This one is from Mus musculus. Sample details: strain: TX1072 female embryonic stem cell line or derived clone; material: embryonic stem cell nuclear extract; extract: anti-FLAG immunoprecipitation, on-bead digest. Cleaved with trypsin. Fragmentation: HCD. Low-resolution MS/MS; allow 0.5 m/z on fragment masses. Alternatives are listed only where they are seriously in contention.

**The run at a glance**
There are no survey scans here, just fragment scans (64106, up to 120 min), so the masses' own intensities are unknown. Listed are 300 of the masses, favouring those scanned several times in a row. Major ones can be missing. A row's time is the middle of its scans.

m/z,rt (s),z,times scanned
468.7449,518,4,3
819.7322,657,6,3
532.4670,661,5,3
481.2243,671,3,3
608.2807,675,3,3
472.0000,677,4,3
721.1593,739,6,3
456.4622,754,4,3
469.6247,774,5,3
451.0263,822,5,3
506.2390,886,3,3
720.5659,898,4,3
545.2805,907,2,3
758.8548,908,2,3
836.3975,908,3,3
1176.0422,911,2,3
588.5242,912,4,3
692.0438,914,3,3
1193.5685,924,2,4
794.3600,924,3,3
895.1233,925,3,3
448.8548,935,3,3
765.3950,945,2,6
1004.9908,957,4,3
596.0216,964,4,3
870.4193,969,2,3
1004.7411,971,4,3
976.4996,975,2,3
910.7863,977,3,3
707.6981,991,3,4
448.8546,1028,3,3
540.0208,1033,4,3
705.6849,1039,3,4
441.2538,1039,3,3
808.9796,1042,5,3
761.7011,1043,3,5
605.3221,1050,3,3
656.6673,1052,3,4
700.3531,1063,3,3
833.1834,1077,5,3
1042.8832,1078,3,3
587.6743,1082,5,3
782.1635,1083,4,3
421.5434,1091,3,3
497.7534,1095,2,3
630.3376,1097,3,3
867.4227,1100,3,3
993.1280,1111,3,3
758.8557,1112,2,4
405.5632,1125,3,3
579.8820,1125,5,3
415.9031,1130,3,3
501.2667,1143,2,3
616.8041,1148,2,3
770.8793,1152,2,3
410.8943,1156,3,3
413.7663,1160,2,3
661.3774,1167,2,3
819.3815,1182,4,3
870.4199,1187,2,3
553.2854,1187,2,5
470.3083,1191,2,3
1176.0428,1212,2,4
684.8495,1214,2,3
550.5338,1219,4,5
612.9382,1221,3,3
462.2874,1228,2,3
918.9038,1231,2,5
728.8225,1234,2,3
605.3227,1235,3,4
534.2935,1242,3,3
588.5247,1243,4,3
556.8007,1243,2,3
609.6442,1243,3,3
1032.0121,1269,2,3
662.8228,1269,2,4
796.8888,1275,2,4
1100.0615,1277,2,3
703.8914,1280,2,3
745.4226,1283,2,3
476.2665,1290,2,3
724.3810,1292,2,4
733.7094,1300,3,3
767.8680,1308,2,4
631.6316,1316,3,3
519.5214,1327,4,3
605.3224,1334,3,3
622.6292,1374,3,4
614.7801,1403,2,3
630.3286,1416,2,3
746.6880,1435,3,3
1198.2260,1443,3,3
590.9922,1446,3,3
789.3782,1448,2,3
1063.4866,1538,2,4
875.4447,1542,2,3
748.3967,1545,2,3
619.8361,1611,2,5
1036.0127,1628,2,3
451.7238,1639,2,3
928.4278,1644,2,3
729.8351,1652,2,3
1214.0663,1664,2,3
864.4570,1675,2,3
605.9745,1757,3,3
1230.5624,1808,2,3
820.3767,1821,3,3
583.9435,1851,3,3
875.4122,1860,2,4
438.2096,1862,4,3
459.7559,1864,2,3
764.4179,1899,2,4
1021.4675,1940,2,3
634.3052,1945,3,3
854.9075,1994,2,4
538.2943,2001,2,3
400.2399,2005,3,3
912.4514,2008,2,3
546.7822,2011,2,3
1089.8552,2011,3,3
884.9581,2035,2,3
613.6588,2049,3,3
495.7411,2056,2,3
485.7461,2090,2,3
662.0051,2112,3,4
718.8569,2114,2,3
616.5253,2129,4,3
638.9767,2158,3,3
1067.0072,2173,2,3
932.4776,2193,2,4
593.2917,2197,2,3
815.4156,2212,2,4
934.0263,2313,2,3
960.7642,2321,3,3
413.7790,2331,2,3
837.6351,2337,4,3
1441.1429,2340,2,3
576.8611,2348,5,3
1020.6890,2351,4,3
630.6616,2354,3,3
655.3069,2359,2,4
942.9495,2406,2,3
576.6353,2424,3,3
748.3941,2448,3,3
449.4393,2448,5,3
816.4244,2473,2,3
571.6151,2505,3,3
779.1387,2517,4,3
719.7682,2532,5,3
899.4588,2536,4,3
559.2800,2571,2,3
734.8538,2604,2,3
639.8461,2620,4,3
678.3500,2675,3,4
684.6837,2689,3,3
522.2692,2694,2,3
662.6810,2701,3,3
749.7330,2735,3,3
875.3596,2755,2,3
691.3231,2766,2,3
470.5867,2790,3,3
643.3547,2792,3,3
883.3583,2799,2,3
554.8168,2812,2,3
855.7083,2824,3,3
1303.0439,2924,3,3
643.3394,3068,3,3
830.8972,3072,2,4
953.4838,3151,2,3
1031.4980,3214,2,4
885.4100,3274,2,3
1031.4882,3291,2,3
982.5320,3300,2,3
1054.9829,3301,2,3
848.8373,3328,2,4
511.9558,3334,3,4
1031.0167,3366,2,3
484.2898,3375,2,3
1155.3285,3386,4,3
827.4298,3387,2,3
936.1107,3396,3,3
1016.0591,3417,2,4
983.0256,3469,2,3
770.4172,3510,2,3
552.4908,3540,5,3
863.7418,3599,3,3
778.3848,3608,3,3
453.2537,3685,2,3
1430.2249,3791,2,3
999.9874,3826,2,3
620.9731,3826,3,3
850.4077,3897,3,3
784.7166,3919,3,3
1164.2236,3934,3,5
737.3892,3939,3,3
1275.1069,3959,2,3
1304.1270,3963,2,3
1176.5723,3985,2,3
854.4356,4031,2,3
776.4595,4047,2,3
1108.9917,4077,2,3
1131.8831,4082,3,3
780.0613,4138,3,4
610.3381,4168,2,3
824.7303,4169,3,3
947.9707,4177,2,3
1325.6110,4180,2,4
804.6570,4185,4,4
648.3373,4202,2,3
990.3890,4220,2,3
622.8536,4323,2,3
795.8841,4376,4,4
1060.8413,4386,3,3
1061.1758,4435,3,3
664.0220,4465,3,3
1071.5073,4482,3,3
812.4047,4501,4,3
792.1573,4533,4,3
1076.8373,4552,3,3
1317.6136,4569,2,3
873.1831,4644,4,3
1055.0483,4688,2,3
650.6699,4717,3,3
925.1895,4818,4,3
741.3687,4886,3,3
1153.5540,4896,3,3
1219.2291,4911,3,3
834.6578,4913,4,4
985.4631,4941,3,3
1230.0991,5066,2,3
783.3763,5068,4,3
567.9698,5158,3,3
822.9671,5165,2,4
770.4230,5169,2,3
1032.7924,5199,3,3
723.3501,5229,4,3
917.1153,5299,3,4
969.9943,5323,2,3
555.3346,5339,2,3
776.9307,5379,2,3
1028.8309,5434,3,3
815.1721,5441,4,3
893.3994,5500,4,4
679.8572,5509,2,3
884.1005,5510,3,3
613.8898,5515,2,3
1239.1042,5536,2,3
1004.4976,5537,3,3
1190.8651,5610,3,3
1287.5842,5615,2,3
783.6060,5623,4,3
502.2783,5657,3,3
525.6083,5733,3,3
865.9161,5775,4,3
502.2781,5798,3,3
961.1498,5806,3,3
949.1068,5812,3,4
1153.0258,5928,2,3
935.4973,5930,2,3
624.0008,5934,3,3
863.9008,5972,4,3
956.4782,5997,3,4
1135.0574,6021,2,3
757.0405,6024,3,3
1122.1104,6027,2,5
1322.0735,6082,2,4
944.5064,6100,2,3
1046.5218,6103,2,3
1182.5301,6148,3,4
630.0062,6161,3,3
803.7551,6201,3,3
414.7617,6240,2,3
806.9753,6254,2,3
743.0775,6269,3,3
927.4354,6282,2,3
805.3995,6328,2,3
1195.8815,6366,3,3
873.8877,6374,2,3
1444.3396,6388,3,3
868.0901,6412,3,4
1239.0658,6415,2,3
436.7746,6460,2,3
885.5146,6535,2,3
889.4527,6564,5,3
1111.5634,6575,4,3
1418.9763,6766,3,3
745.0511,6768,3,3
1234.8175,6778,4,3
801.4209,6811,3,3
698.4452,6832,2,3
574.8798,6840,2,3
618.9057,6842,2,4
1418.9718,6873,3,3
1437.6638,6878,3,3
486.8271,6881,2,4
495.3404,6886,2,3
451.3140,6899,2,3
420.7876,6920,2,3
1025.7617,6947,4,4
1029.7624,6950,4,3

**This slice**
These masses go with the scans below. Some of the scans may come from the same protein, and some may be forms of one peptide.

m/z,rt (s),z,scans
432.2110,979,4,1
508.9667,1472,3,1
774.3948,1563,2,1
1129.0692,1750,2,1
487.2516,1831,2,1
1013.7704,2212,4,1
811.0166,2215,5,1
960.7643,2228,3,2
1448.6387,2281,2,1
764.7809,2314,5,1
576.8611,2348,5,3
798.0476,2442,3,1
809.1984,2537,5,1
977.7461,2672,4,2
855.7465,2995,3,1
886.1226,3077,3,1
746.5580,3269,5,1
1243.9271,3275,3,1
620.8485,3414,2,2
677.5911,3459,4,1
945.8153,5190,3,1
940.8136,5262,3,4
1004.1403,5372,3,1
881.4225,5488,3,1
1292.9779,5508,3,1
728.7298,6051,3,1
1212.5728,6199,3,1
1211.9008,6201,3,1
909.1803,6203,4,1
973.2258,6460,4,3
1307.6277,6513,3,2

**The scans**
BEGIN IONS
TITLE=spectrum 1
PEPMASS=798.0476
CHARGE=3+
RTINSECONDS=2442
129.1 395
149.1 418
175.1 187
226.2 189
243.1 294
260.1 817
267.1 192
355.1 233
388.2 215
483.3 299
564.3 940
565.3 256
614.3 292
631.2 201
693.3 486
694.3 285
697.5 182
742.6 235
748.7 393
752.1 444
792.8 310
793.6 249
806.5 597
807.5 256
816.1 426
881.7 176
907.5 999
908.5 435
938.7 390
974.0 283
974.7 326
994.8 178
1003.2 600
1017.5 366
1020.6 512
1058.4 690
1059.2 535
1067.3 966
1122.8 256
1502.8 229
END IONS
Matches:
* MQQENMKPQEQLTLEPYER [high, 99%]
Protein: rRNA 2'-O-methyltransferase fibrillarin (Fbl, P35550)
Ion assignments: 907.5 [y7], 1067.3 [y17^2], 564.3 [y4], 260.1 [b2], 1003.2 [y16^2], 806.5 [y6], 1020.6 [y8], 693.3 [y5], 752.1 [y12^2], 908.5 [y7 13C], 816.1 [y13^2], 938.7 [y15^2], 243.1 [b2-17], 694.3 [y5 13C], 565.3 [y4 13C], 807.5 [y6 13C], 1502.8 [y12], 388.2 [b3], 631.2 [b5], 175.1 [y1], 881.7 [y14^2]

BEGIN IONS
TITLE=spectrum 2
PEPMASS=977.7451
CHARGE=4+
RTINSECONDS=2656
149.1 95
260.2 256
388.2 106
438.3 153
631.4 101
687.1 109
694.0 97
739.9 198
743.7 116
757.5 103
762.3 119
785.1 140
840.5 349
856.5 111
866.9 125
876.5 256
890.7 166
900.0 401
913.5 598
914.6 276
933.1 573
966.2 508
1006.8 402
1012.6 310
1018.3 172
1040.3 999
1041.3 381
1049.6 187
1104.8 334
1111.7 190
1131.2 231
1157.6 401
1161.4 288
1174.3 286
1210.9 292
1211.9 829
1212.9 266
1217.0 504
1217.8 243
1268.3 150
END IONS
Matches:
* MQQENMKPQEQLTLEPYERDHAVVVGVYRPPPK via the M+1 peak [medium, 65%]
* MQQENMKPQEQ[Deamidated]LTLEPYERDHAVVVGVYRPPPK [very low, 5%]
* MQQENMKPQ[Deamidated]EQLTLEPYERDHAVVVGVYRPPPK [very low, 5%]
* anything else [very low, 25%]
Protein: rRNA 2'-O-methyltransferase fibrillarin (Fbl, P35550), if the peptide is right
Ion assignments (first sequence): 1040.3 [y18^2], 1211.9 [y21^2], 913.5 [y8], 933.1 [b23^3], 966.2 [b24^3], 1217.0 [y31^3], 1006.8 [y26^3], 900.0 [b22^3], 1157.6 [b29^3], 1104.8 [y19^2], 1012.6 [y9], 1210.9 [y11 or y31-18^3], 1161.4 [y20^2], 1174.3 [y30^3], 914.6 [y8 13C], 876.5 [b21^3], 260.2 [b2], 1131.2 [y29^3], 1111.7 [y10], 1049.6 [y27^3], 438.3 [y4], 1268.3 [y22^2], 762.3 [b6], 743.7 [b12^2], 856.5 [y7], 687.1 [b11^2], 388.2 [b3], 757.5 [y6], 631.4 [b5], 694.0 [y18^3]

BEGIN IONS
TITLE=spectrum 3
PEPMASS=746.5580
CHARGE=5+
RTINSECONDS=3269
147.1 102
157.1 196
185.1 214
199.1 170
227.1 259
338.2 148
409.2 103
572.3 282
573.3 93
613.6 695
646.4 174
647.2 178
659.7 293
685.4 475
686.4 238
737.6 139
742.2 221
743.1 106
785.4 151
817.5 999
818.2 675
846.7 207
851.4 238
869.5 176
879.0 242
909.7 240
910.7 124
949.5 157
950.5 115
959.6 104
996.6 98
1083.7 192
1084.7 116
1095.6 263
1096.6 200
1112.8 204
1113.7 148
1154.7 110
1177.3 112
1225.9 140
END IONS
Matches:
* SFSHLLPSPEPSPEGSYVGQHSQGLGGHYADSYLK [fairly high, 90%]
Protein: Ribonucleoprotein PTB-binding 1 (Raver1, Q9CW46)
Ion assignments: 817.5 [y23^3 or b23^3], 685.4 [b6], 572.3 [b5], 1095.6 [b10], 879.0 [y25^3], 909.7 [y17^2], 686.4 [b6 13C], 851.4 [b8-18], 742.2 [y21^3], 846.7 [y24^3], 1112.8 [y21^2], 1096.6 [b10 13C], 869.5 [b8], 785.4 [y22^3], 1225.9 [y23^2], 1177.3 [y22^2], 147.1 [y1], 996.6 [y8], 573.3 [b5 13C]

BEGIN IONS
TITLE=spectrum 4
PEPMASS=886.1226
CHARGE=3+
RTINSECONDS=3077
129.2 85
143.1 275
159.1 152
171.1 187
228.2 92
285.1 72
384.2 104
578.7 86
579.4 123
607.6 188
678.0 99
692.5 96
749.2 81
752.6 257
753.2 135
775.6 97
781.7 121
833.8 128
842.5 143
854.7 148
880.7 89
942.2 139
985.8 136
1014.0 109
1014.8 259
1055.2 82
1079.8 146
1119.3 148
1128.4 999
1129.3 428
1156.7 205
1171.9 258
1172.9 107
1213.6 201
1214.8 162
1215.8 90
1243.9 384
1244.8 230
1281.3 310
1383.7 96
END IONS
Matches:
* AVGSSPMGSSEGLLGLGPGPNGHSHLLK [fairly high, 90%]
Protein: Ribonucleoprotein PTB-binding 1 (Raver1, Q9CW46)
Ion assignments: 1128.4 [y23^2], 1243.9 [y26^2], 143.1 [a2], 1171.9 [y24^2], 752.6 [y23^3], 1156.7 [y11], 1213.6 [y12], 607.6 [y12^2], 171.1 [b2], 1214.8 [y12 13C], 1119.3 [y23-18^2], 1079.8 [y22^2], 942.2 [y19^2], 985.8 [y20^2], 833.8 [y17^2], 781.7 [y24^3], 1014.0 [y21^2], 384.2 [b5-18], 1383.7 [y14], 692.5 [y14^2], 228.2 [b3], 578.7 [y11^2], 129.2 [y1-18], 749.2 [y15^2]

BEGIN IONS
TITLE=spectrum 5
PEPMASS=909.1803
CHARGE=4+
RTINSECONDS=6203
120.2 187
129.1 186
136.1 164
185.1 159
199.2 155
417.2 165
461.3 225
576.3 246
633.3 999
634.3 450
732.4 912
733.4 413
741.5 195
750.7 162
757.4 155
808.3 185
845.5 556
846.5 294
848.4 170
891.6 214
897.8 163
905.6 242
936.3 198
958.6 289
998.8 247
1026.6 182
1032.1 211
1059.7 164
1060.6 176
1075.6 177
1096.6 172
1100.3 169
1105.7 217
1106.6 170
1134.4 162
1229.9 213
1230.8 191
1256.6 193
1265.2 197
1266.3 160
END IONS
Matches: not identified

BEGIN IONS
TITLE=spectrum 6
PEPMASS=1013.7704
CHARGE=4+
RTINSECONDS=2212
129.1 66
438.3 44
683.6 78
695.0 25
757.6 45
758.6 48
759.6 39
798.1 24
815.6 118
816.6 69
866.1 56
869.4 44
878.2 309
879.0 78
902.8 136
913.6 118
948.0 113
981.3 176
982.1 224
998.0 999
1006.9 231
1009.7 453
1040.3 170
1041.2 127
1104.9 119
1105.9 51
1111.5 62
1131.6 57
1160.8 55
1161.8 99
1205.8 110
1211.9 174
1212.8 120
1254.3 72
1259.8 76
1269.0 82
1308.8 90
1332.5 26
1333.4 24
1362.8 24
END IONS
Matches:
* KMQQENM[Oxidation]KPQEQLTLEPYERDHAVVVGVYRPPPK via the M+1 peak [fairly high, 90%]
Protein: rRNA 2'-O-methyltransferase fibrillarin (Fbl, P35550)
Ion assignments: 878.2 [b21^3 or a7], 1006.9 [y26^3], 1211.9 [y21^2], 1040.3 [y18^2], 1104.9 [y19^2], 815.6 [b13^2], 913.6 [y8], 948.0 [b23^3], 129.1 [y1-18], 1111.5 [y10], 1131.6 [b9], 866.1 [b14^2], 757.6 [y6], 438.3 [y4], 1332.5 [y23^2], 695.0 [b11^2]

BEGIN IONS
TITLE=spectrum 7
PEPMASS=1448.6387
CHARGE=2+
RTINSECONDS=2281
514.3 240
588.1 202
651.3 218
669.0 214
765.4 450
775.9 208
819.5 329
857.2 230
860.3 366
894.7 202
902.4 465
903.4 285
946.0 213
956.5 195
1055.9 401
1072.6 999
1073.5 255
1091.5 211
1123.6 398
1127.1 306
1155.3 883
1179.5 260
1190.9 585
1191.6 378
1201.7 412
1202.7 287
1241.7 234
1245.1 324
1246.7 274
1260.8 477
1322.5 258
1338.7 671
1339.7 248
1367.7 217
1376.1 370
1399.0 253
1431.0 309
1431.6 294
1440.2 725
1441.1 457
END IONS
Matches:
* SNWEAGNTFTC[Trioxidation]SVLHEGLHNHHTEK [medium, 80%]
* anything else [very low, 20%]
Protein: Ig gamma-1 chain C region, membrane-bound form (Ighg1, P01869), if the peptide is right
Ion assignments: 1072.6 [y9], 1155.3 [y20^2], 1338.7 [y11], 1190.9 [y21^2], 1260.8 [b22^2], 902.4 [y7], 765.4 [y6], 1201.7 [y10], 1123.6 [b20^2], 860.3 [b8], 819.5 [y14^2], 1202.7 [y10 13C], 903.4 [y7 13C], 1073.5 [y9 13C], 1339.7 [y11 13C], 514.3 [y4], 651.3 [y5], 1091.5 [b10-17], 775.9 [y13^2], 588.1 [b5]

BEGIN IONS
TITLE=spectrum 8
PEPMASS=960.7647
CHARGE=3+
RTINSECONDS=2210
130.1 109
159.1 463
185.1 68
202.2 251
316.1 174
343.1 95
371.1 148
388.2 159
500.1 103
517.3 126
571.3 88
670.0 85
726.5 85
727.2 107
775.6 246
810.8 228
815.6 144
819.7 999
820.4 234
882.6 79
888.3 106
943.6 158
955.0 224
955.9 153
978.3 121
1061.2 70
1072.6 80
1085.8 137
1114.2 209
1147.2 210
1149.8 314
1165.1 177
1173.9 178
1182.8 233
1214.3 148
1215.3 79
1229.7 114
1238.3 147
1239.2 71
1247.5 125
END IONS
Matches:
* SNWEAGNTFTC[Dioxidation]SVLHEGLHNHHTEK [very low, 35%]
* anything else [medium, 65%]
Protein: Ig gamma-1 chain C region, membrane-bound form (Ighg1, P01869), if the peptide is right
Ion assignments: 819.7 [y14^2], 159.1 [immonium W], 202.2 [b2], 1182.8 [y21^2], 955.0 [parent-18^3], 1147.2 [y20^2], 388.2 [b3], 371.1 [b3-17], 1238.3 [y22-18^2], 517.3 [b4], 1247.5 [y22^2], 130.1 [y1-17], 500.1 [b4-17], 571.3 [b5-17], 726.5 [y12^2], 670.0 [y11^2], 1072.6 [y9], 185.1 [b2-17]

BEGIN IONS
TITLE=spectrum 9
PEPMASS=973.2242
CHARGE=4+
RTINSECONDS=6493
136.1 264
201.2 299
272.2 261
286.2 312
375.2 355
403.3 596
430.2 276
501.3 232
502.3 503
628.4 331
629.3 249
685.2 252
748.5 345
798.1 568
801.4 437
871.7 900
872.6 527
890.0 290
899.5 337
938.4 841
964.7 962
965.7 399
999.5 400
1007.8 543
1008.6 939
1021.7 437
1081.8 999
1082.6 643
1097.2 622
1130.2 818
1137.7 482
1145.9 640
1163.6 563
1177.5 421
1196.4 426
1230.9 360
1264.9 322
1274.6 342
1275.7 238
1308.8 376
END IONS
Matches:
* VTCVVVDISKDDPEVQFSWFVDDVEVHTAQTQPR via the M+1 peak [fairly high, 85%]
* anything else [very low, 15%]
Protein: Ig gamma-1 chain C region, membrane-bound form (Ighg1, P01869)
Ion assignments: 1081.8 [y18^2], 964.7 [y16^2], 938.4 [y8], 1130.2 [y29^3 or b30^3], 1145.9 [y19^2], 1097.2 [y28^3], 403.3 [b4], 798.1 [y14^2], 1007.8 [y17^2], 502.3 [b5], 801.4 [y7], 748.5 [y13^2], 1274.6 [b12], 286.2 [b3-18], 201.2 [b2], 272.2 [y2], 1275.7 [b12 13C], 501.3 [y4]

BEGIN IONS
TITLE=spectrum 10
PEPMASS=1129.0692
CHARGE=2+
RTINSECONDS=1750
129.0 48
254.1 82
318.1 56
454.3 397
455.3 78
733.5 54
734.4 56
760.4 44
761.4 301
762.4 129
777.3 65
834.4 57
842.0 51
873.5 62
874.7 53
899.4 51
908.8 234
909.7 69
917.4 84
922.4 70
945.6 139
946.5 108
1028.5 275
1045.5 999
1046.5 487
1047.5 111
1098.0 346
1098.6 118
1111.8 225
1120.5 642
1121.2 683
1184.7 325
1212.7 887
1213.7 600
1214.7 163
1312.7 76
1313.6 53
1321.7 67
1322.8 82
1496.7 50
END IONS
Matches:
* RPAEPPLPSPAVPGGGSGSNNGNK [fairly high, 90%]
Protein: Ribonucleoprotein PTB-binding 1 (Raver1, Q9CW46)
Ion assignments: 1045.5 [y12], 1212.7 [b12], 1120.5 [parent-18^2], 1213.7 [b12 13C], 1046.5 [y12 13C], 454.3 [b4], 1184.7 [a12], 761.4 [b7], 1028.5 [y12-17], 945.6 [b9], 762.4 [b7 13C], 917.4 [a9], 254.1 [b2], 455.3 [b4 13C], 1312.7 [y15], 777.3 [y8], 873.5 [y10-18], 834.4 [y9], 318.1 [y3], 733.5 [a7], 1313.6 [y15 13C], 1496.7 [y17], 760.4 [y8-17]

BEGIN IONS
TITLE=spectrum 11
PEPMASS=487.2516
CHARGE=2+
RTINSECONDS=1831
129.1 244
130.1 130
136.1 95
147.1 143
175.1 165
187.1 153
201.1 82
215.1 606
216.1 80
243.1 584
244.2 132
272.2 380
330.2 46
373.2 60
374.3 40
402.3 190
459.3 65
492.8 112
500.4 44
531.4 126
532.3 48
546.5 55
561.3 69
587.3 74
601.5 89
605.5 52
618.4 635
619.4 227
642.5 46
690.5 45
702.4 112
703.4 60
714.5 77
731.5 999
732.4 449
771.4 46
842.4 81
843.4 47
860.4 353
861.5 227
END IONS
Matches:
* EIICKCHK [low, 60%]
* IEICKCHK [very low, 30%]
The order of two neighbouring residues is in doubt.
Protein: Trafficking protein particle complex subunit 11 (Trappc11, B2RXC1), if the peptide is right
Ion assignments (first sequence): 731.5 [y6], 618.4 [y5], 215.1 [a2], 243.1 [b2], 732.4 [y6 13C], 129.1 [y1-18], 619.4 [y5 13C], 147.1 [y1], 714.5 [y6-17], 587.3 [b5], 459.3 [b4], 690.5 [b6]

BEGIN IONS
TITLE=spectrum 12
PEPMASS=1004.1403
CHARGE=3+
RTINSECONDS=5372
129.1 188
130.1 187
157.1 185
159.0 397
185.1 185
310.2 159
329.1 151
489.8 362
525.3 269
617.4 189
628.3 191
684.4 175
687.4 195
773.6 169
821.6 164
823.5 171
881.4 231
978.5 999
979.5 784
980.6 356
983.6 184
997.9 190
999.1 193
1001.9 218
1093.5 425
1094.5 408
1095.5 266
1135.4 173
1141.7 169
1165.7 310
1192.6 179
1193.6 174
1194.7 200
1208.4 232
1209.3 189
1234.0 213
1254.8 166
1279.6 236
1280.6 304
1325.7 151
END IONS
Matches:
* ALPSNQDTSFENIQWSVDPGADLSQYK [fairly high, 90%]
Protein: DNA endonuclease RBBP8 (Rbbp8, Q80YR6)
Ion assignments: 978.5 [y9], 979.5 [y9 13C], 1093.5 [y10], 159.0 [immonium W], 489.8 [y9^2], 525.3 [y4], 1279.6 [y12], 881.4 [y8], 129.1 [y1-18], 157.1 [a2], 185.1 [b2], 1192.6 [y11], 773.6 [b14^2], 310.2 [y2]

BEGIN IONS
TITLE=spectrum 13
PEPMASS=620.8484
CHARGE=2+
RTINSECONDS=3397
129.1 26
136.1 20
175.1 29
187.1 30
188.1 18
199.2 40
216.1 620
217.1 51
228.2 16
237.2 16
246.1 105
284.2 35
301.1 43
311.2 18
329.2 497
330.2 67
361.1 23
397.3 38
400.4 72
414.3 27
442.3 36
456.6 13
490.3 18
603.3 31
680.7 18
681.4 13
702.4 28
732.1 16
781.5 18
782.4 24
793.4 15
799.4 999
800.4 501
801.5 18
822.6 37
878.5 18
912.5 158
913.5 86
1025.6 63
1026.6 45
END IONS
Matches:
* TNIIPVIEDAR [fairly high, 85%]
* TNIIPVLEDAR [very low, 15%]
The sequence fits with Ile and with Leu.
Protein: rRNA 2'-O-methyltransferase fibrillarin (Fbl, P35550) (or a close relative)
Ion assignments (first sequence): 799.4 [y7], 216.1 [b2], 800.4 [y7 13C], 329.2 [b3], 912.5 [y8], 246.1 [y2], 913.5 [y8 13C], 400.4 [y7^2], 1025.6 [y9], 1026.6 [y9 13C], 301.1 [a3], 199.2 [b2-17], 442.3 [b4], 603.3 [y5], 175.1 [y1], 702.4 [y6], 414.3 [a4], 782.4 [y7-17], 361.1 [y3], 311.2 [b3-18], 490.3 [y4]

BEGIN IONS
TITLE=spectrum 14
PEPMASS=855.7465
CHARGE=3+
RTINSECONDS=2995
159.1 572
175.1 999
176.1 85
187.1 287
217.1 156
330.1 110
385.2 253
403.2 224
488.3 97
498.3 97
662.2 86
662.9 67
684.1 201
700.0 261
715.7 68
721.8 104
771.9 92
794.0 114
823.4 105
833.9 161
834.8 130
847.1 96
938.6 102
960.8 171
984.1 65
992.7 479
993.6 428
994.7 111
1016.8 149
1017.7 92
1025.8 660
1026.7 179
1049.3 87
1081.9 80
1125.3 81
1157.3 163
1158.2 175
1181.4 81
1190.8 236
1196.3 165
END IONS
Matches:
* SVSELPIM[Oxidation]HQDWLNGKEFKC[Dioxidation]R [very low, 25%]
* SVSELPIM[Oxidation]HQDW[Dioxidation]LNGKEFKCR [very low, 10%]
* anything else [medium, 65%]
The fragments leave the site open.
Protein: Ig gamma-1 chain C region, membrane-bound form (Ighg1, P01869), if the peptide is right
Ion assignments (first sequence): 175.1 [y1], 1025.8 [y16^2], 159.1 [immonium W], 187.1 [b2], 385.2 [b4-18], 403.2 [b4], 684.1 [y16^3], 1196.3 [b20^2], 833.9 [b14^2], 794.0 [y19^3], 721.8 [y17^3], 498.3 [b5-18], 488.3 [a5], 847.1 [y13^2], 1081.9 [y17^2], 715.7 [y17-18^3]

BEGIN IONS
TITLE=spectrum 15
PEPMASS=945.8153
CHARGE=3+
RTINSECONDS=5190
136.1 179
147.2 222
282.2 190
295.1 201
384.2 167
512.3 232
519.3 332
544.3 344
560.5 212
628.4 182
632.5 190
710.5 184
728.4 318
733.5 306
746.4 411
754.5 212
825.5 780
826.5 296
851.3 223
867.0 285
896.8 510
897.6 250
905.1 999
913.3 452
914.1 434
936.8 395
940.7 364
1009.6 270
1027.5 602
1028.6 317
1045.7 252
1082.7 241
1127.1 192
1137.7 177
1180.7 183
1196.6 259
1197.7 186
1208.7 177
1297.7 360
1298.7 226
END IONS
Matches:
* TTPPSVYPLAPGSAAQTNSM[Dioxidation]VTLGCLVK [low, 40%]
* anything else [low, 60%]
Protein: Ig gamma-1 chain C region, membrane-bound form (Ighg1, P01869), if the peptide is right
Ion assignments: 905.1 [y18^2], 825.5 [b8-18], 1027.5 [b10], 746.4 [b7], 940.7 [y19^2], 1297.7 [y12], 519.3 [y5], 728.4 [b7-18], 1028.6 [b10 13C], 733.5 [y7], 826.5 [b8-18 13C], 1009.6 [b10-18], 1196.6 [y11], 1045.7 [y21^2], 1082.7 [y10], 1298.7 [y12 13C], 147.2 [y1], 1127.1 [y22^2], 282.2 [b3-18], 632.5 [y6], 1197.7 [y11 13C], 136.1 [immonium Y]

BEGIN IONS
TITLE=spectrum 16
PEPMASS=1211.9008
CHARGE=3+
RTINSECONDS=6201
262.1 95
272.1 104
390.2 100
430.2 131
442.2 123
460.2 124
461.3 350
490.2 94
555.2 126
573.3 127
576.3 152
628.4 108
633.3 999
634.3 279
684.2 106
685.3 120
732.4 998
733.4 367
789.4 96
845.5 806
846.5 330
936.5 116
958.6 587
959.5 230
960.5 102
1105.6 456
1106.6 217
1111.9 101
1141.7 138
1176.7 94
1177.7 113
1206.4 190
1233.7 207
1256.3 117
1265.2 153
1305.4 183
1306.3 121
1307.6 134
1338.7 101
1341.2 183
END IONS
Matches:
* STTS[Dehydrated]TIESFAAQEKQM[Oxidation]EVCEVCGAFLIVGDAQSR [very low, 20%]
* S[Dehydrated]TTSTIESFAAQEKQM[Oxidation]EVCEVCGAFLIVGDAQSR [very low, 20%]
* STTST[Dehydrated]IESFAAQEKQM[Oxidation]EVCEVCGAFLIVGDAQSR [very low, 15%]
* STT[Dehydrated]STIESFAAQEKQM[Oxidation]EVCEVCGAFLIVGDAQSR [very low, 15%]
* anything else [very low, 30%]
The fragments leave the site open.
Protein: Luc7-like protein 3 (Luc7l3, Q5SUF2), if the peptide is right
Ion assignments (first sequence): 633.3 [y6], 732.4 [y7], 845.5 [y8], 958.6 [y9], 1105.6 [y10], 733.4 [y7 13C], 461.3 [y4], 846.5 [y8 13C], 634.3 [y6 13C], 959.5 [y9 13C], 1106.6 [y10 13C], 1233.7 [y12], 1265.2 [b24^2], 576.3 [y5], 1307.6 [a13], 573.3 [b6], 555.2 [b6-18], 460.2 [b5], 442.2 [b5-18], 1256.3 [b24-18^2], 936.5 [b9], 272.1 [b3-18], 1338.7 [b25^2], 390.2 [y3], 789.4 [b8], 262.1 [y2], 1176.7 [y11]

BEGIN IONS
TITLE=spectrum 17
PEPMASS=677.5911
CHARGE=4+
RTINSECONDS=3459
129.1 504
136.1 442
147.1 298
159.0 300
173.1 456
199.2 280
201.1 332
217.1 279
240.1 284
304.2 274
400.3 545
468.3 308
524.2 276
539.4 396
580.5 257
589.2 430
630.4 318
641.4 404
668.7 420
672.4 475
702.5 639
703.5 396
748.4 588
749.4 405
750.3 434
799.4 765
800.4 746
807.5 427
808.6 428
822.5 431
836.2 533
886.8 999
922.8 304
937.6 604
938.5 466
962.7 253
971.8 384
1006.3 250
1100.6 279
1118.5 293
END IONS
Matches:
* QQSEYEGLTGDLKAEQNIYAHLAK via the M+1 peak [fairly high, 90%]
Protein: CDK5 regulatory subunit-associated protein 2 (Cdk5rap2, Q8K389)
Ion assignments: 886.8 [y16^2], 702.5 [y6], 836.2 [y15^2], 129.1 [y1-18 or b2^2], 136.1 [immonium Y], 750.3 [y13^2], 822.5 [b7], 807.5 [y14^2], 539.4 [y5], 971.8 [y18^2], 468.3 [y4], 147.1 [y1], 240.1 [b2-17], 962.7 [y18-18^2]

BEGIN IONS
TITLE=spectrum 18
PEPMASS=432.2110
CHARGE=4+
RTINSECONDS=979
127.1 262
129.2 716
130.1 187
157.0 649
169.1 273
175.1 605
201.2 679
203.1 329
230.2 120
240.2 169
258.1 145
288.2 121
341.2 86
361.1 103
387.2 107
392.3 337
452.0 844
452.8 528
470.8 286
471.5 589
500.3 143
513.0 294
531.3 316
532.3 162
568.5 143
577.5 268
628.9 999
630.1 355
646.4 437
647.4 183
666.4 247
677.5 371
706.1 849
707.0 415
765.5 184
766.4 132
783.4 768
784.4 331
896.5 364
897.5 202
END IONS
Matches:
* SDLGPCEKIHDENLR [high, 99%]
Protein: Luc7-like protein 3 (Luc7l3, Q5SUF2)
Ion assignments: 628.9 [y10^2], 706.1 [y12^2], 452.0 [y11^3], 783.4 [y6], 157.0 [y1-18], 175.1 [y1], 646.4 [y5], 677.5 [y11^2], 896.5 [y7], 392.3 [y6^2], 784.4 [y6 13C], 203.1 [b2], 531.3 [y4], 513.0 [y8^2], 577.5 [y9^2], 897.5 [y7 13C], 765.5 [y6-18], 647.4 [y5 13C], 568.5 [y9-18^2], 288.2 [y2], 361.1 [b10^3]

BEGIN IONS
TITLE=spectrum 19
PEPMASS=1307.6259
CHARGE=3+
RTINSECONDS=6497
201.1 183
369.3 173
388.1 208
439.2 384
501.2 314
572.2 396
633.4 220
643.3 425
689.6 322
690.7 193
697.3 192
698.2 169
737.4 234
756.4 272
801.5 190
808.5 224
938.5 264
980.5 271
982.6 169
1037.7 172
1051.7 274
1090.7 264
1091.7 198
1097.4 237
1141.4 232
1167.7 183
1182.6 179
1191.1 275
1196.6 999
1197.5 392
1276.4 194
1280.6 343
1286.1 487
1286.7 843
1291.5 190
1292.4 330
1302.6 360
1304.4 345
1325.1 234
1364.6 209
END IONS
Matches:
* VTCVVVDISKDDPEVQFSW[Dioxidation]FVDDVEVHTAQTQPR [very low, 30%]
* anything else [medium, 70%]
Protein: Ig gamma-1 chain C region, membrane-bound form (Ighg1, P01869), if the peptide is right
Ion assignments: 501.2 [y4], 980.5 [y16^2], 1090.7 [b19^2], 938.5 [y8], 1097.4 [y18^2], 633.4 [y11^2], 801.5 [y7], 201.1 [b2], 1037.7 [y9]

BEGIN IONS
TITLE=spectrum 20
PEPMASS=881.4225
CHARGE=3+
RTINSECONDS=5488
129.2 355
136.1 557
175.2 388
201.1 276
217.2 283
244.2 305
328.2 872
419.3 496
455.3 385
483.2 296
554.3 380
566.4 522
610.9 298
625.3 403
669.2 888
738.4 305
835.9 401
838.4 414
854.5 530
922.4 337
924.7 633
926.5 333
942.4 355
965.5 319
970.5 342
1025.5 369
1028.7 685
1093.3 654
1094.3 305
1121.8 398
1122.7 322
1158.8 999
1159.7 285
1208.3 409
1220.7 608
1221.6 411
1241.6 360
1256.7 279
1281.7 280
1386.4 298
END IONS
Matches: no peptide assigned

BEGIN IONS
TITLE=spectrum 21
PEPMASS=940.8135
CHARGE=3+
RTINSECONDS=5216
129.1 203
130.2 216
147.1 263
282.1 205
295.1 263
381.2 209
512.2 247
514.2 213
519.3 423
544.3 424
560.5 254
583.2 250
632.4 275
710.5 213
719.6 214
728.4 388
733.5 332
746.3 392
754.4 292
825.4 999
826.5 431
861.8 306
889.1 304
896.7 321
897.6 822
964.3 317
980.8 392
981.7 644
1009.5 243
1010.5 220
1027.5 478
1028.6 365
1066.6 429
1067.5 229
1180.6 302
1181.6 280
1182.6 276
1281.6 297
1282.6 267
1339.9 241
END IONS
Matches:
* TTPPSVYPLAPGSAAQTNSM[Oxidation]VTLGCLVK via the M+1 peak [low, 50%]
* TTPPSVYPLAPGSAAQTN[Deamidated]SM[Oxidation]VTLGCLVK [very low, 20%]
* TTPPSVYPLAPGSAAQ[Deamidated]TNSM[Oxidation]VTLGCLVK [very low, 20%]
* anything else [very low, 10%]
Protein: Ig gamma-1 chain C region, membrane-bound form (Ighg1, P01869)
Ion assignments (first sequence): 825.4 [b8-18], 1027.5 [b10], 826.5 [b8-18 13C], 1066.6 [y10], 519.3 [y5], 746.3 [b7], 728.4 [b7-18], 1028.6 [b10 13C], 733.5 [y7], 896.7 [y18^2], 1180.6 [y11], 1281.6 [y12], 632.4 [y6], 1282.6 [y12 13C], 147.1 [y1], 583.2 [b6], 1009.5 [b10-18], 1067.5 [y10 13C], 514.2 [b10^2], 282.1 [b3-18], 129.1 [y1-18]

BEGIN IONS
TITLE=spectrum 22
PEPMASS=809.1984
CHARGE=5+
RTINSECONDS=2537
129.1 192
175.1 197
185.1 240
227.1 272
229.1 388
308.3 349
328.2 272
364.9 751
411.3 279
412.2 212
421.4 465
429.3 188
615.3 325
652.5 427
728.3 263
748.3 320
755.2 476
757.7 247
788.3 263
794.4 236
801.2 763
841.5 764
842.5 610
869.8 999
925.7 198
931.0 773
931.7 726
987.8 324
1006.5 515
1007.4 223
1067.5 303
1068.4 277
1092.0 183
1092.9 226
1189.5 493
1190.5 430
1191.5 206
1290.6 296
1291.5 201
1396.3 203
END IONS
Matches:
* RSFSHLLPSPEPSPEGSYVGQHSQGLGGHYADSYLKR via the M+1 peak [fairly high, 85%]
* anything else [very low, 15%]
Protein: Ribonucleoprotein PTB-binding 1 (Raver1, Q9CW46)
Ion assignments: 869.8 [y24^3], 931.0 [y26^3], 841.5 [b7], 364.9 [b6^2], 1006.5 [y28^3], 421.4 [b7^2], 308.3 [b5^2], 615.3 [b5], 987.8 [y18^2], 1067.5 [y30^3], 227.1 [b2-17], 728.3 [b6], 788.3 [y22-18^3], 794.4 [y22^3], 175.1 [y1], 129.1 [a1]

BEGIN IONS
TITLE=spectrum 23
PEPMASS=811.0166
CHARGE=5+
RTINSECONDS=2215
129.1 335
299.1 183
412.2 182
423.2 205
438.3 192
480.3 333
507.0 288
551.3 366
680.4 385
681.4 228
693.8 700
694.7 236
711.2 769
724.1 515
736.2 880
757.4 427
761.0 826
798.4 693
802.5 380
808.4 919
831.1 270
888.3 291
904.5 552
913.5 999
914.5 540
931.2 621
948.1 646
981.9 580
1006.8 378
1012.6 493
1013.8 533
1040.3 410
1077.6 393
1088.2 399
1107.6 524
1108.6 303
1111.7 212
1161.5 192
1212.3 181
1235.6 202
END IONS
Matches:
* KM[Oxidation]QQENMKPQEQLTLEPYERDHAVVVGVYRPPPK [low, 45%]
* KMQQENM[Oxidation]KPQEQLTLEPYERDHAVVVGVYRPPPK [low, 45%]
The fragments leave the site open.
Protein: rRNA 2'-O-methyltransferase fibrillarin (Fbl, P35550)
Ion assignments (first sequence): 913.5 [y8], 808.4 [y21^3], 693.8 [y18^3], 948.1 [b23^3], 914.5 [y8 13C], 1012.6 [y9], 757.4 [y6], 1040.3 [y18^2], 1006.8 [y26^3], 129.1 [y1-18], 888.3 [b7-18], 507.0 [y9^2], 1111.7 [y10], 438.3 [y4], 1161.5 [y20^2]

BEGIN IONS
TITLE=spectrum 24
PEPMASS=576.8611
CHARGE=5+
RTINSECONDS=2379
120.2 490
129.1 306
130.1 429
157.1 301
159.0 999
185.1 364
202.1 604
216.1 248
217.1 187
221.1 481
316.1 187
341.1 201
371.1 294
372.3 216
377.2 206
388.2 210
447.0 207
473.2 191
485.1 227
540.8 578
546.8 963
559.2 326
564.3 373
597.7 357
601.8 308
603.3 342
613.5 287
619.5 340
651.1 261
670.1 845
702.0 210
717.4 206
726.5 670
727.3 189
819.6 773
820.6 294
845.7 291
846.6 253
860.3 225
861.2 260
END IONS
Matches:
* SNWEAGNTFTC[Dioxidation]SVLHEGLHNHHTEK [very low, 35%]
* anything else [medium, 65%]
Protein: Ig gamma-1 chain C region, membrane-bound form (Ighg1, P01869), if the peptide is right
Ion assignments: 159.0 [immonium W], 546.8 [y14^3], 670.1 [y11^2], 819.6 [y14^2], 726.5 [y12^2], 202.1 [b2], 120.2 [immonium F], 129.1 [y1-18], 371.1 [b3-17], 651.1 [y5], 860.3 [b8], 388.2 [b3], 377.2 [y3], 717.4 [y12-18^2]

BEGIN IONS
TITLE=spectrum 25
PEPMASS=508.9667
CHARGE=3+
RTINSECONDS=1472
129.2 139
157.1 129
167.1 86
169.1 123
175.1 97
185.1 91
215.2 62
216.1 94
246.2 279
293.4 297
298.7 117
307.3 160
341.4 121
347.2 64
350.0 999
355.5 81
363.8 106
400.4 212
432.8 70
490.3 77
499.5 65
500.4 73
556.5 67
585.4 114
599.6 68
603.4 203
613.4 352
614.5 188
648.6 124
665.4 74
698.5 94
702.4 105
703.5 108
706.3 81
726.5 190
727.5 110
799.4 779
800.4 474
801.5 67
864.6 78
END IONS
Compared with scan 13, the neutral mass is about 284.20 Da heavier. The peaks in common include that scan's y1, y2, y4, y5, y6, y7 and y7^2. Shifted by that mass: scan 13's b2 to 500.4 (b4 here), b3 to 613.4 (b5 here), b4 to 726.5 (b6 here).
Matches:
* KRTNIIPVIEDAR [fairly high, 85%]
* KRTNIIPVLEDAR [very low, 15%]
The sequence fits with Ile and with Leu.
Protein: rRNA 2'-O-methyltransferase fibrillarin (Fbl, P35550) (or a close relative)
Ion assignments (first sequence): 799.4 [y7], 800.4 [y7 13C], 613.4 [b5], 246.2 [y2], 400.4 [y7^2], 603.4 [y5], 726.5 [b6], 614.5 [b5 13C], 307.3 [b5^2], 157.1 [y1-18], 585.4 [a5 or y5-18], 727.5 [b6 13C], 363.8 [b6^2], 702.4 [y6], 175.1 [y1], 490.3 [y4], 500.4 [b4]

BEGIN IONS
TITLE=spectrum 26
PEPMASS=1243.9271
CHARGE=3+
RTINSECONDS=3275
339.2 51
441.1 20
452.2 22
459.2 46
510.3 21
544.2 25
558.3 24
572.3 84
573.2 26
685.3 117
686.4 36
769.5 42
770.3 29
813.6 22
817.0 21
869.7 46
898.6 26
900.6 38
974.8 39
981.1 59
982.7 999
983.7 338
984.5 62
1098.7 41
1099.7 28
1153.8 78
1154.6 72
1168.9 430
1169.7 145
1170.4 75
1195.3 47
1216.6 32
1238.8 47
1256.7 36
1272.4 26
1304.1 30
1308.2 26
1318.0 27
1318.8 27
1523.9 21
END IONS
Matches:
* SFSHLLPSPEPSPEGSYVGQHSQGLGGHYADSYLK via the M+1 peak [low, 60%]
* anything else [low, 40%]
Protein: Ribonucleoprotein PTB-binding 1 (Raver1, Q9CW46), if the peptide is right
Ion assignments: 1168.9 [y22-17^2], 685.3 [b6], 572.3 [b5], 459.2 [b4], 900.6 [y17-18^2], 686.4 [b6 13C], 1318.0 [y25^2], 573.2 [b5 13C], 510.3 [y4]

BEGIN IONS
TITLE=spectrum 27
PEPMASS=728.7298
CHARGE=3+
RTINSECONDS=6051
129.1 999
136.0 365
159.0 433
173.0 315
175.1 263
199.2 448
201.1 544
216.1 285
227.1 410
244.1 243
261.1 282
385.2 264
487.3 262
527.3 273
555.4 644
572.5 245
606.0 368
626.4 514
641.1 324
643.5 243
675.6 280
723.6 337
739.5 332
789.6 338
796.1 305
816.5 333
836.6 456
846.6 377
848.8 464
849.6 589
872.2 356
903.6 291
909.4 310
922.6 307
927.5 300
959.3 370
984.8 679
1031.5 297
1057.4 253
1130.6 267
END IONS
Matches:
* SKASLPDFLDHIIASVVENK via the M+1 peak [fairly high, 90%]
Protein: Lysine-specific demethylase 3B (Kdm3b, Q6ZPY7)
Ion assignments: 129.1 [y1-18], 984.8 [y18^2], 555.4 [y10^2], 848.8 [y15^2], 846.6 [b8], 216.1 [b2], 261.1 [y2], 675.6 [y6], 487.3 [b5], 244.1 [b5^2 or y2-17]

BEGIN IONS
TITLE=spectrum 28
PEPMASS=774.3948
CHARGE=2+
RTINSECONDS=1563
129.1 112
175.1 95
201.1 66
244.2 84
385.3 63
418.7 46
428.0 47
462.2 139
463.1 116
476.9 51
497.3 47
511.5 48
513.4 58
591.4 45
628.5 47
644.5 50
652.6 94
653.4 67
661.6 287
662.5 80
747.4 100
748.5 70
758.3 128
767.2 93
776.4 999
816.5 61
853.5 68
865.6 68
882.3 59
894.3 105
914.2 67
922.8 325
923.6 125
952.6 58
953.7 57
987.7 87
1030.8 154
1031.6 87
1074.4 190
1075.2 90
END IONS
Matches:
* QIDRIMEKADSNK [low, 60%]
* anything else [low, 40%]
Protein: Synaptosomal-associated protein 25 (Snap25, P60879), if the peptide is right
Ion assignments: 922.8 [y8], 923.6 [y8 13C], 129.1 [y1-18], 244.2 [y2-17], 513.4 [b4]

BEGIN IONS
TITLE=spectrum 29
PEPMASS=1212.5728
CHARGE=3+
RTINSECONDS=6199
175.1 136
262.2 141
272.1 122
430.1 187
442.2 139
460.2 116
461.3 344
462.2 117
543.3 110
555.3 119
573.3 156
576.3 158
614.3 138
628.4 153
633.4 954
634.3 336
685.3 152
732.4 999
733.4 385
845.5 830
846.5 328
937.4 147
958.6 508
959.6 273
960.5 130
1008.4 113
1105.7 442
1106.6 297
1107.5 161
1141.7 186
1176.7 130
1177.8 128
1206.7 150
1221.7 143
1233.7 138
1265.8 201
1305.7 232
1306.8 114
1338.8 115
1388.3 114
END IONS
Matches:
* STTSTIESFAAQEKQMEVCEVCGAFLIVGDAQSR [fairly high, 90%]
Protein: Luc7-like protein 3 (Luc7l3, Q5SUF2)
Ion assignments: 732.4 [y7], 633.4 [y6], 845.5 [y8], 958.6 [y9], 1105.7 [y10], 733.4 [y7 13C], 461.3 [y4], 634.3 [y6 13C], 846.5 [y8 13C], 1106.6 [y10 13C], 959.6 [y9 13C], 1141.7 [b21-18^2], 576.3 [y5], 573.3 [b6-18], 1221.7 [b23-18^2], 262.2 [y2], 1233.7 [y12], 175.1 [y1], 1176.7 [y11], 272.1 [b3-18], 462.2 [y4 13C], 460.2 [b5-18]

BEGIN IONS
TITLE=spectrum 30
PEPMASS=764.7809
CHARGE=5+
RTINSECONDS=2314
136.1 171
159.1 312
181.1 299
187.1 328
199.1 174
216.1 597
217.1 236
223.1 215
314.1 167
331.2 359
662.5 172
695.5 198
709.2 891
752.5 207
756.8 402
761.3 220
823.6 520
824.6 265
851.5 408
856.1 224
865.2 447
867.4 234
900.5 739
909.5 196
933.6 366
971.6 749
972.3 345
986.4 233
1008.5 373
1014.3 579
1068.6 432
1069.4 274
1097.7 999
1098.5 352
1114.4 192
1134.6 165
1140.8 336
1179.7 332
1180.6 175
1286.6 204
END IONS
Matches: not identified

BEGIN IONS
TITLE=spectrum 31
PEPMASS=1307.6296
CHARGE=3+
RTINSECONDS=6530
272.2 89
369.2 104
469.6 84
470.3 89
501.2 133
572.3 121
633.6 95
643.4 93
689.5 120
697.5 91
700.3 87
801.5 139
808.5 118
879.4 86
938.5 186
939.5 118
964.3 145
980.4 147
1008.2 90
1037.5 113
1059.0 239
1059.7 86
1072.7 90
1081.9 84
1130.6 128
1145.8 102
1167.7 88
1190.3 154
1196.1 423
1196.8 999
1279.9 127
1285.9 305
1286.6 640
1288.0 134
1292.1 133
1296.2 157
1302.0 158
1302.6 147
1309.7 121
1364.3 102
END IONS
Matches:
* VTC[Dioxidation]VVVDISKDDPEVQFSWFVDDVEVHTAQTQPR [very low, 25%]
* VTCVVVDISKDDPEVQFSW[Dioxidation]FVDDVEVHTAQTQPR [very low, 10%]
* anything else [medium, 65%]
The fragments leave the site open.
Protein: Ig gamma-1 chain C region, membrane-bound form (Ighg1, P01869), if the peptide is right
Ion assignments (first sequence): 1196.1 [y31^3], 938.5 [y8], 1302.0 [parent-18^3], 801.5 [y7], 501.2 [y4], 939.5 [y8 13C], 1037.5 [y9], 1145.8 [y19^2], 633.6 [y11^2 or b6], 1072.7 [y18-18^2], 1008.2 [y17^2], 272.2 [y2], 700.3 [y6]

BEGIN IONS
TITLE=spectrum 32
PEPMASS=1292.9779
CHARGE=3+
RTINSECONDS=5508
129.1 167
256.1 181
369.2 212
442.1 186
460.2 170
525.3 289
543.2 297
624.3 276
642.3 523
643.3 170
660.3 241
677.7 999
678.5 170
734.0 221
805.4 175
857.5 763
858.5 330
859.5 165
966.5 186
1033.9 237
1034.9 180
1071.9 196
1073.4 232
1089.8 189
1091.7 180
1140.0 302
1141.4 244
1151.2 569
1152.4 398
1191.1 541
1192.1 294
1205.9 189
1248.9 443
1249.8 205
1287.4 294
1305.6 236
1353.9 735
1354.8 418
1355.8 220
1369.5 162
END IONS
Matches:
* SSVGETVYGGSDELSDDITQQQLLPGVKDPNLWTVK via the M+1 peak [very low, 35%]
* SSVGETVYGGSDELSDDITQQ[Deamidated]QLLPGVKDPNLWTVK [very low, 5%]
* SSVGETVYGGSDELSDDITQQQ[Deamidated]LLPGVKDPNLWTVK [very low, 5%]
* SSVGETVYGGSDELSDDITQ[Deamidated]QQLLPGVKDPNLWTVK [very low, 5%]
* anything else [low, 50%]
Protein: Transcription elongation factor SPT5 (Supt5h, O55201), if the peptide is right
Ion assignments (first sequence): 677.7 [y12^2], 857.5 [y7], 1353.9 [y12], 642.3 [b7-18], 1354.8 [y12 13C], 858.5 [y7 13C], 1140.0 [y31^3 or b22-18^2], 543.2 [b6-18], 660.3 [b7], 734.0 [y13^2], 1205.9 [b23^2], 1089.8 [y19^2], 442.1 [b5-18], 256.1 [b3-18], 805.4 [b8-18], 460.2 [b5], 643.3 [b7-18 13C], 129.1 [y1-18], 1369.5 [y24^2]

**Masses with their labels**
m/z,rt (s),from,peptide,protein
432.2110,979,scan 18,SDLGPCEKIHDENLR,Luc7l3
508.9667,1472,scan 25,KRTNIIPVIEDAR,Fbl (or a close relative)
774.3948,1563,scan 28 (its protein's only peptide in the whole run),QIDRIMEKADSNK (uncertain),"Snap25, if the peptide is right (rests on one peptide)"
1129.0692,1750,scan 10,RPAEPPLPSPAVPGGGSGSNNGNK,Raver1
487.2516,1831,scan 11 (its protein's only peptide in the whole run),EIICKCHK (uncertain),"Trappc11, if the peptide is right (rests on one peptide)"
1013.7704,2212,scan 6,KMQQENM[Oxidation]KPQEQLTLEPYERDHAVVVGVYRPPPK via the M+1 peak,Fbl
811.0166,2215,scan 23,KM[Oxidation]QQENMKPQEQLTLEPYERDHAVVVGVYRPPPK (site uncertain),Fbl
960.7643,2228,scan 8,SNWEAGNTFTC[Dioxidation]SVLHEGLHNHHTEK (only a guess),"Ighg1, if the peptide is right"
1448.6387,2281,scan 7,SNWEAGNTFTC[Trioxidation]SVLHEGLHNHHTEK (uncertain),"Ighg1, if the peptide is right"
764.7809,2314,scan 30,unknown,-
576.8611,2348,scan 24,SNWEAGNTFTC[Dioxidation]SVLHEGLHNHHTEK (only a guess),"Ighg1, if the peptide is right"
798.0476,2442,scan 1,MQQENMKPQEQLTLEPYER,Fbl
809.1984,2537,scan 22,RSFSHLLPSPEPSPEGSYVGQHSQGLGGHYADSYLKR via the M+1 peak,Raver1
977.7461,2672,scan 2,MQQENMKPQEQLTLEPYERDHAVVVGVYRPPPK via the M+1 peak (uncertain),"Fbl, if the peptide is right"
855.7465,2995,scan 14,SVSELPIM[Oxidation]HQDWLNGKEFKC[Dioxidation]R (only a guess),"Ighg1, if the peptide is right"
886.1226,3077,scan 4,AVGSSPMGSSEGLLGLGPGPNGHSHLLK,Raver1
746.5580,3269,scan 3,SFSHLLPSPEPSPEGSYVGQHSQGLGGHYADSYLK,Raver1
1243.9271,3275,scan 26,SFSHLLPSPEPSPEGSYVGQHSQGLGGHYADSYLK via the M+1 peak (uncertain),"Raver1, if the peptide is right"
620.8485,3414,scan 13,TNIIPVIEDAR,Fbl (or a close relative)
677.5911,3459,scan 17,QQSEYEGLTGDLKAEQNIYAHLAK via the M+1 peak,Cdk5rap2
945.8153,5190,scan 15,TTPPSVYPLAPGSAAQTNSM[Dioxidation]VTLGCLVK (only a guess),"Ighg1, if the peptide is right"
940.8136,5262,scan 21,TTPPSVYPLAPGSAAQTNSM[Oxidation]VTLGCLVK via the M+1 peak (modification uncertain),Ighg1
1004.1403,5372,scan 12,ALPSNQDTSFENIQWSVDPGADLSQYK,Rbbp8
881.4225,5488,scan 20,unknown,-
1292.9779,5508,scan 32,SSVGETVYGGSDELSDDITQQQLLPGVKDPNLWTVK via the M+1 peak (only a guess),"Supt5h, if the peptide is right"
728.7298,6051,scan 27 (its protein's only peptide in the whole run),SKASLPDFLDHIIASVVENK via the M+1 peak,Kdm3b (rests on one peptide)
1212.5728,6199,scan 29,STTSTIESFAAQEKQMEVCEVCGAFLIVGDAQSR,Luc7l3
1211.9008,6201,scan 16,STTS[Dehydrated]TIESFAAQEKQM[Oxidation]EVCEVCGAFLIVGDAQSR (only a guess),"Luc7l3, if the peptide is right"
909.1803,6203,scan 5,unknown,-
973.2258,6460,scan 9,VTCVVVDISKDDPEVQFSWFVDDVEVHTAQTQPR via the M+1 peak,Ighg1
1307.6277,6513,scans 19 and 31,VTCVVVDISKDDPEVQFSW[Dioxidation]FVDDVEVHTAQTQPR (only a guess),"Ighg1, if the peptide is right"

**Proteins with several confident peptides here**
- Scans 1, 6, 13, 23 and 25: 4 peptides of rRNA 2'-O-methyltransferase fibrillarin (Fbl, P35550). These scans cover residues 212-224 and 291-324 of its 327 residues. 2 of the peptides could also come from a close relative. Scan 2 may belong here too.
- Scans 3, 4, 10 and 22: 4 peptides of Ribonucleoprotein PTB-binding 1 (Raver1, Q9CW46). These scans cover residues 543-566, 673-700 and 708-744 of its 748 residues. Scan 26 may belong here too.
- Scans 9 and 21: 2 peptides of Ig gamma-1 chain C region, membrane-bound form (Ighg1, P01869). These scans cover residues 3-30 and 136-169 of its 393 residues. Scans 7, 8, 14, 15, 19, 24 and 31 may belong here too.
- Scans 18 and 29: 2 peptides of Luc7-like protein 3 (Luc7l3, Q5SUF2). These scans cover residues 53-67 and 174-207 of its 432 residues. Scan 16 may belong here too.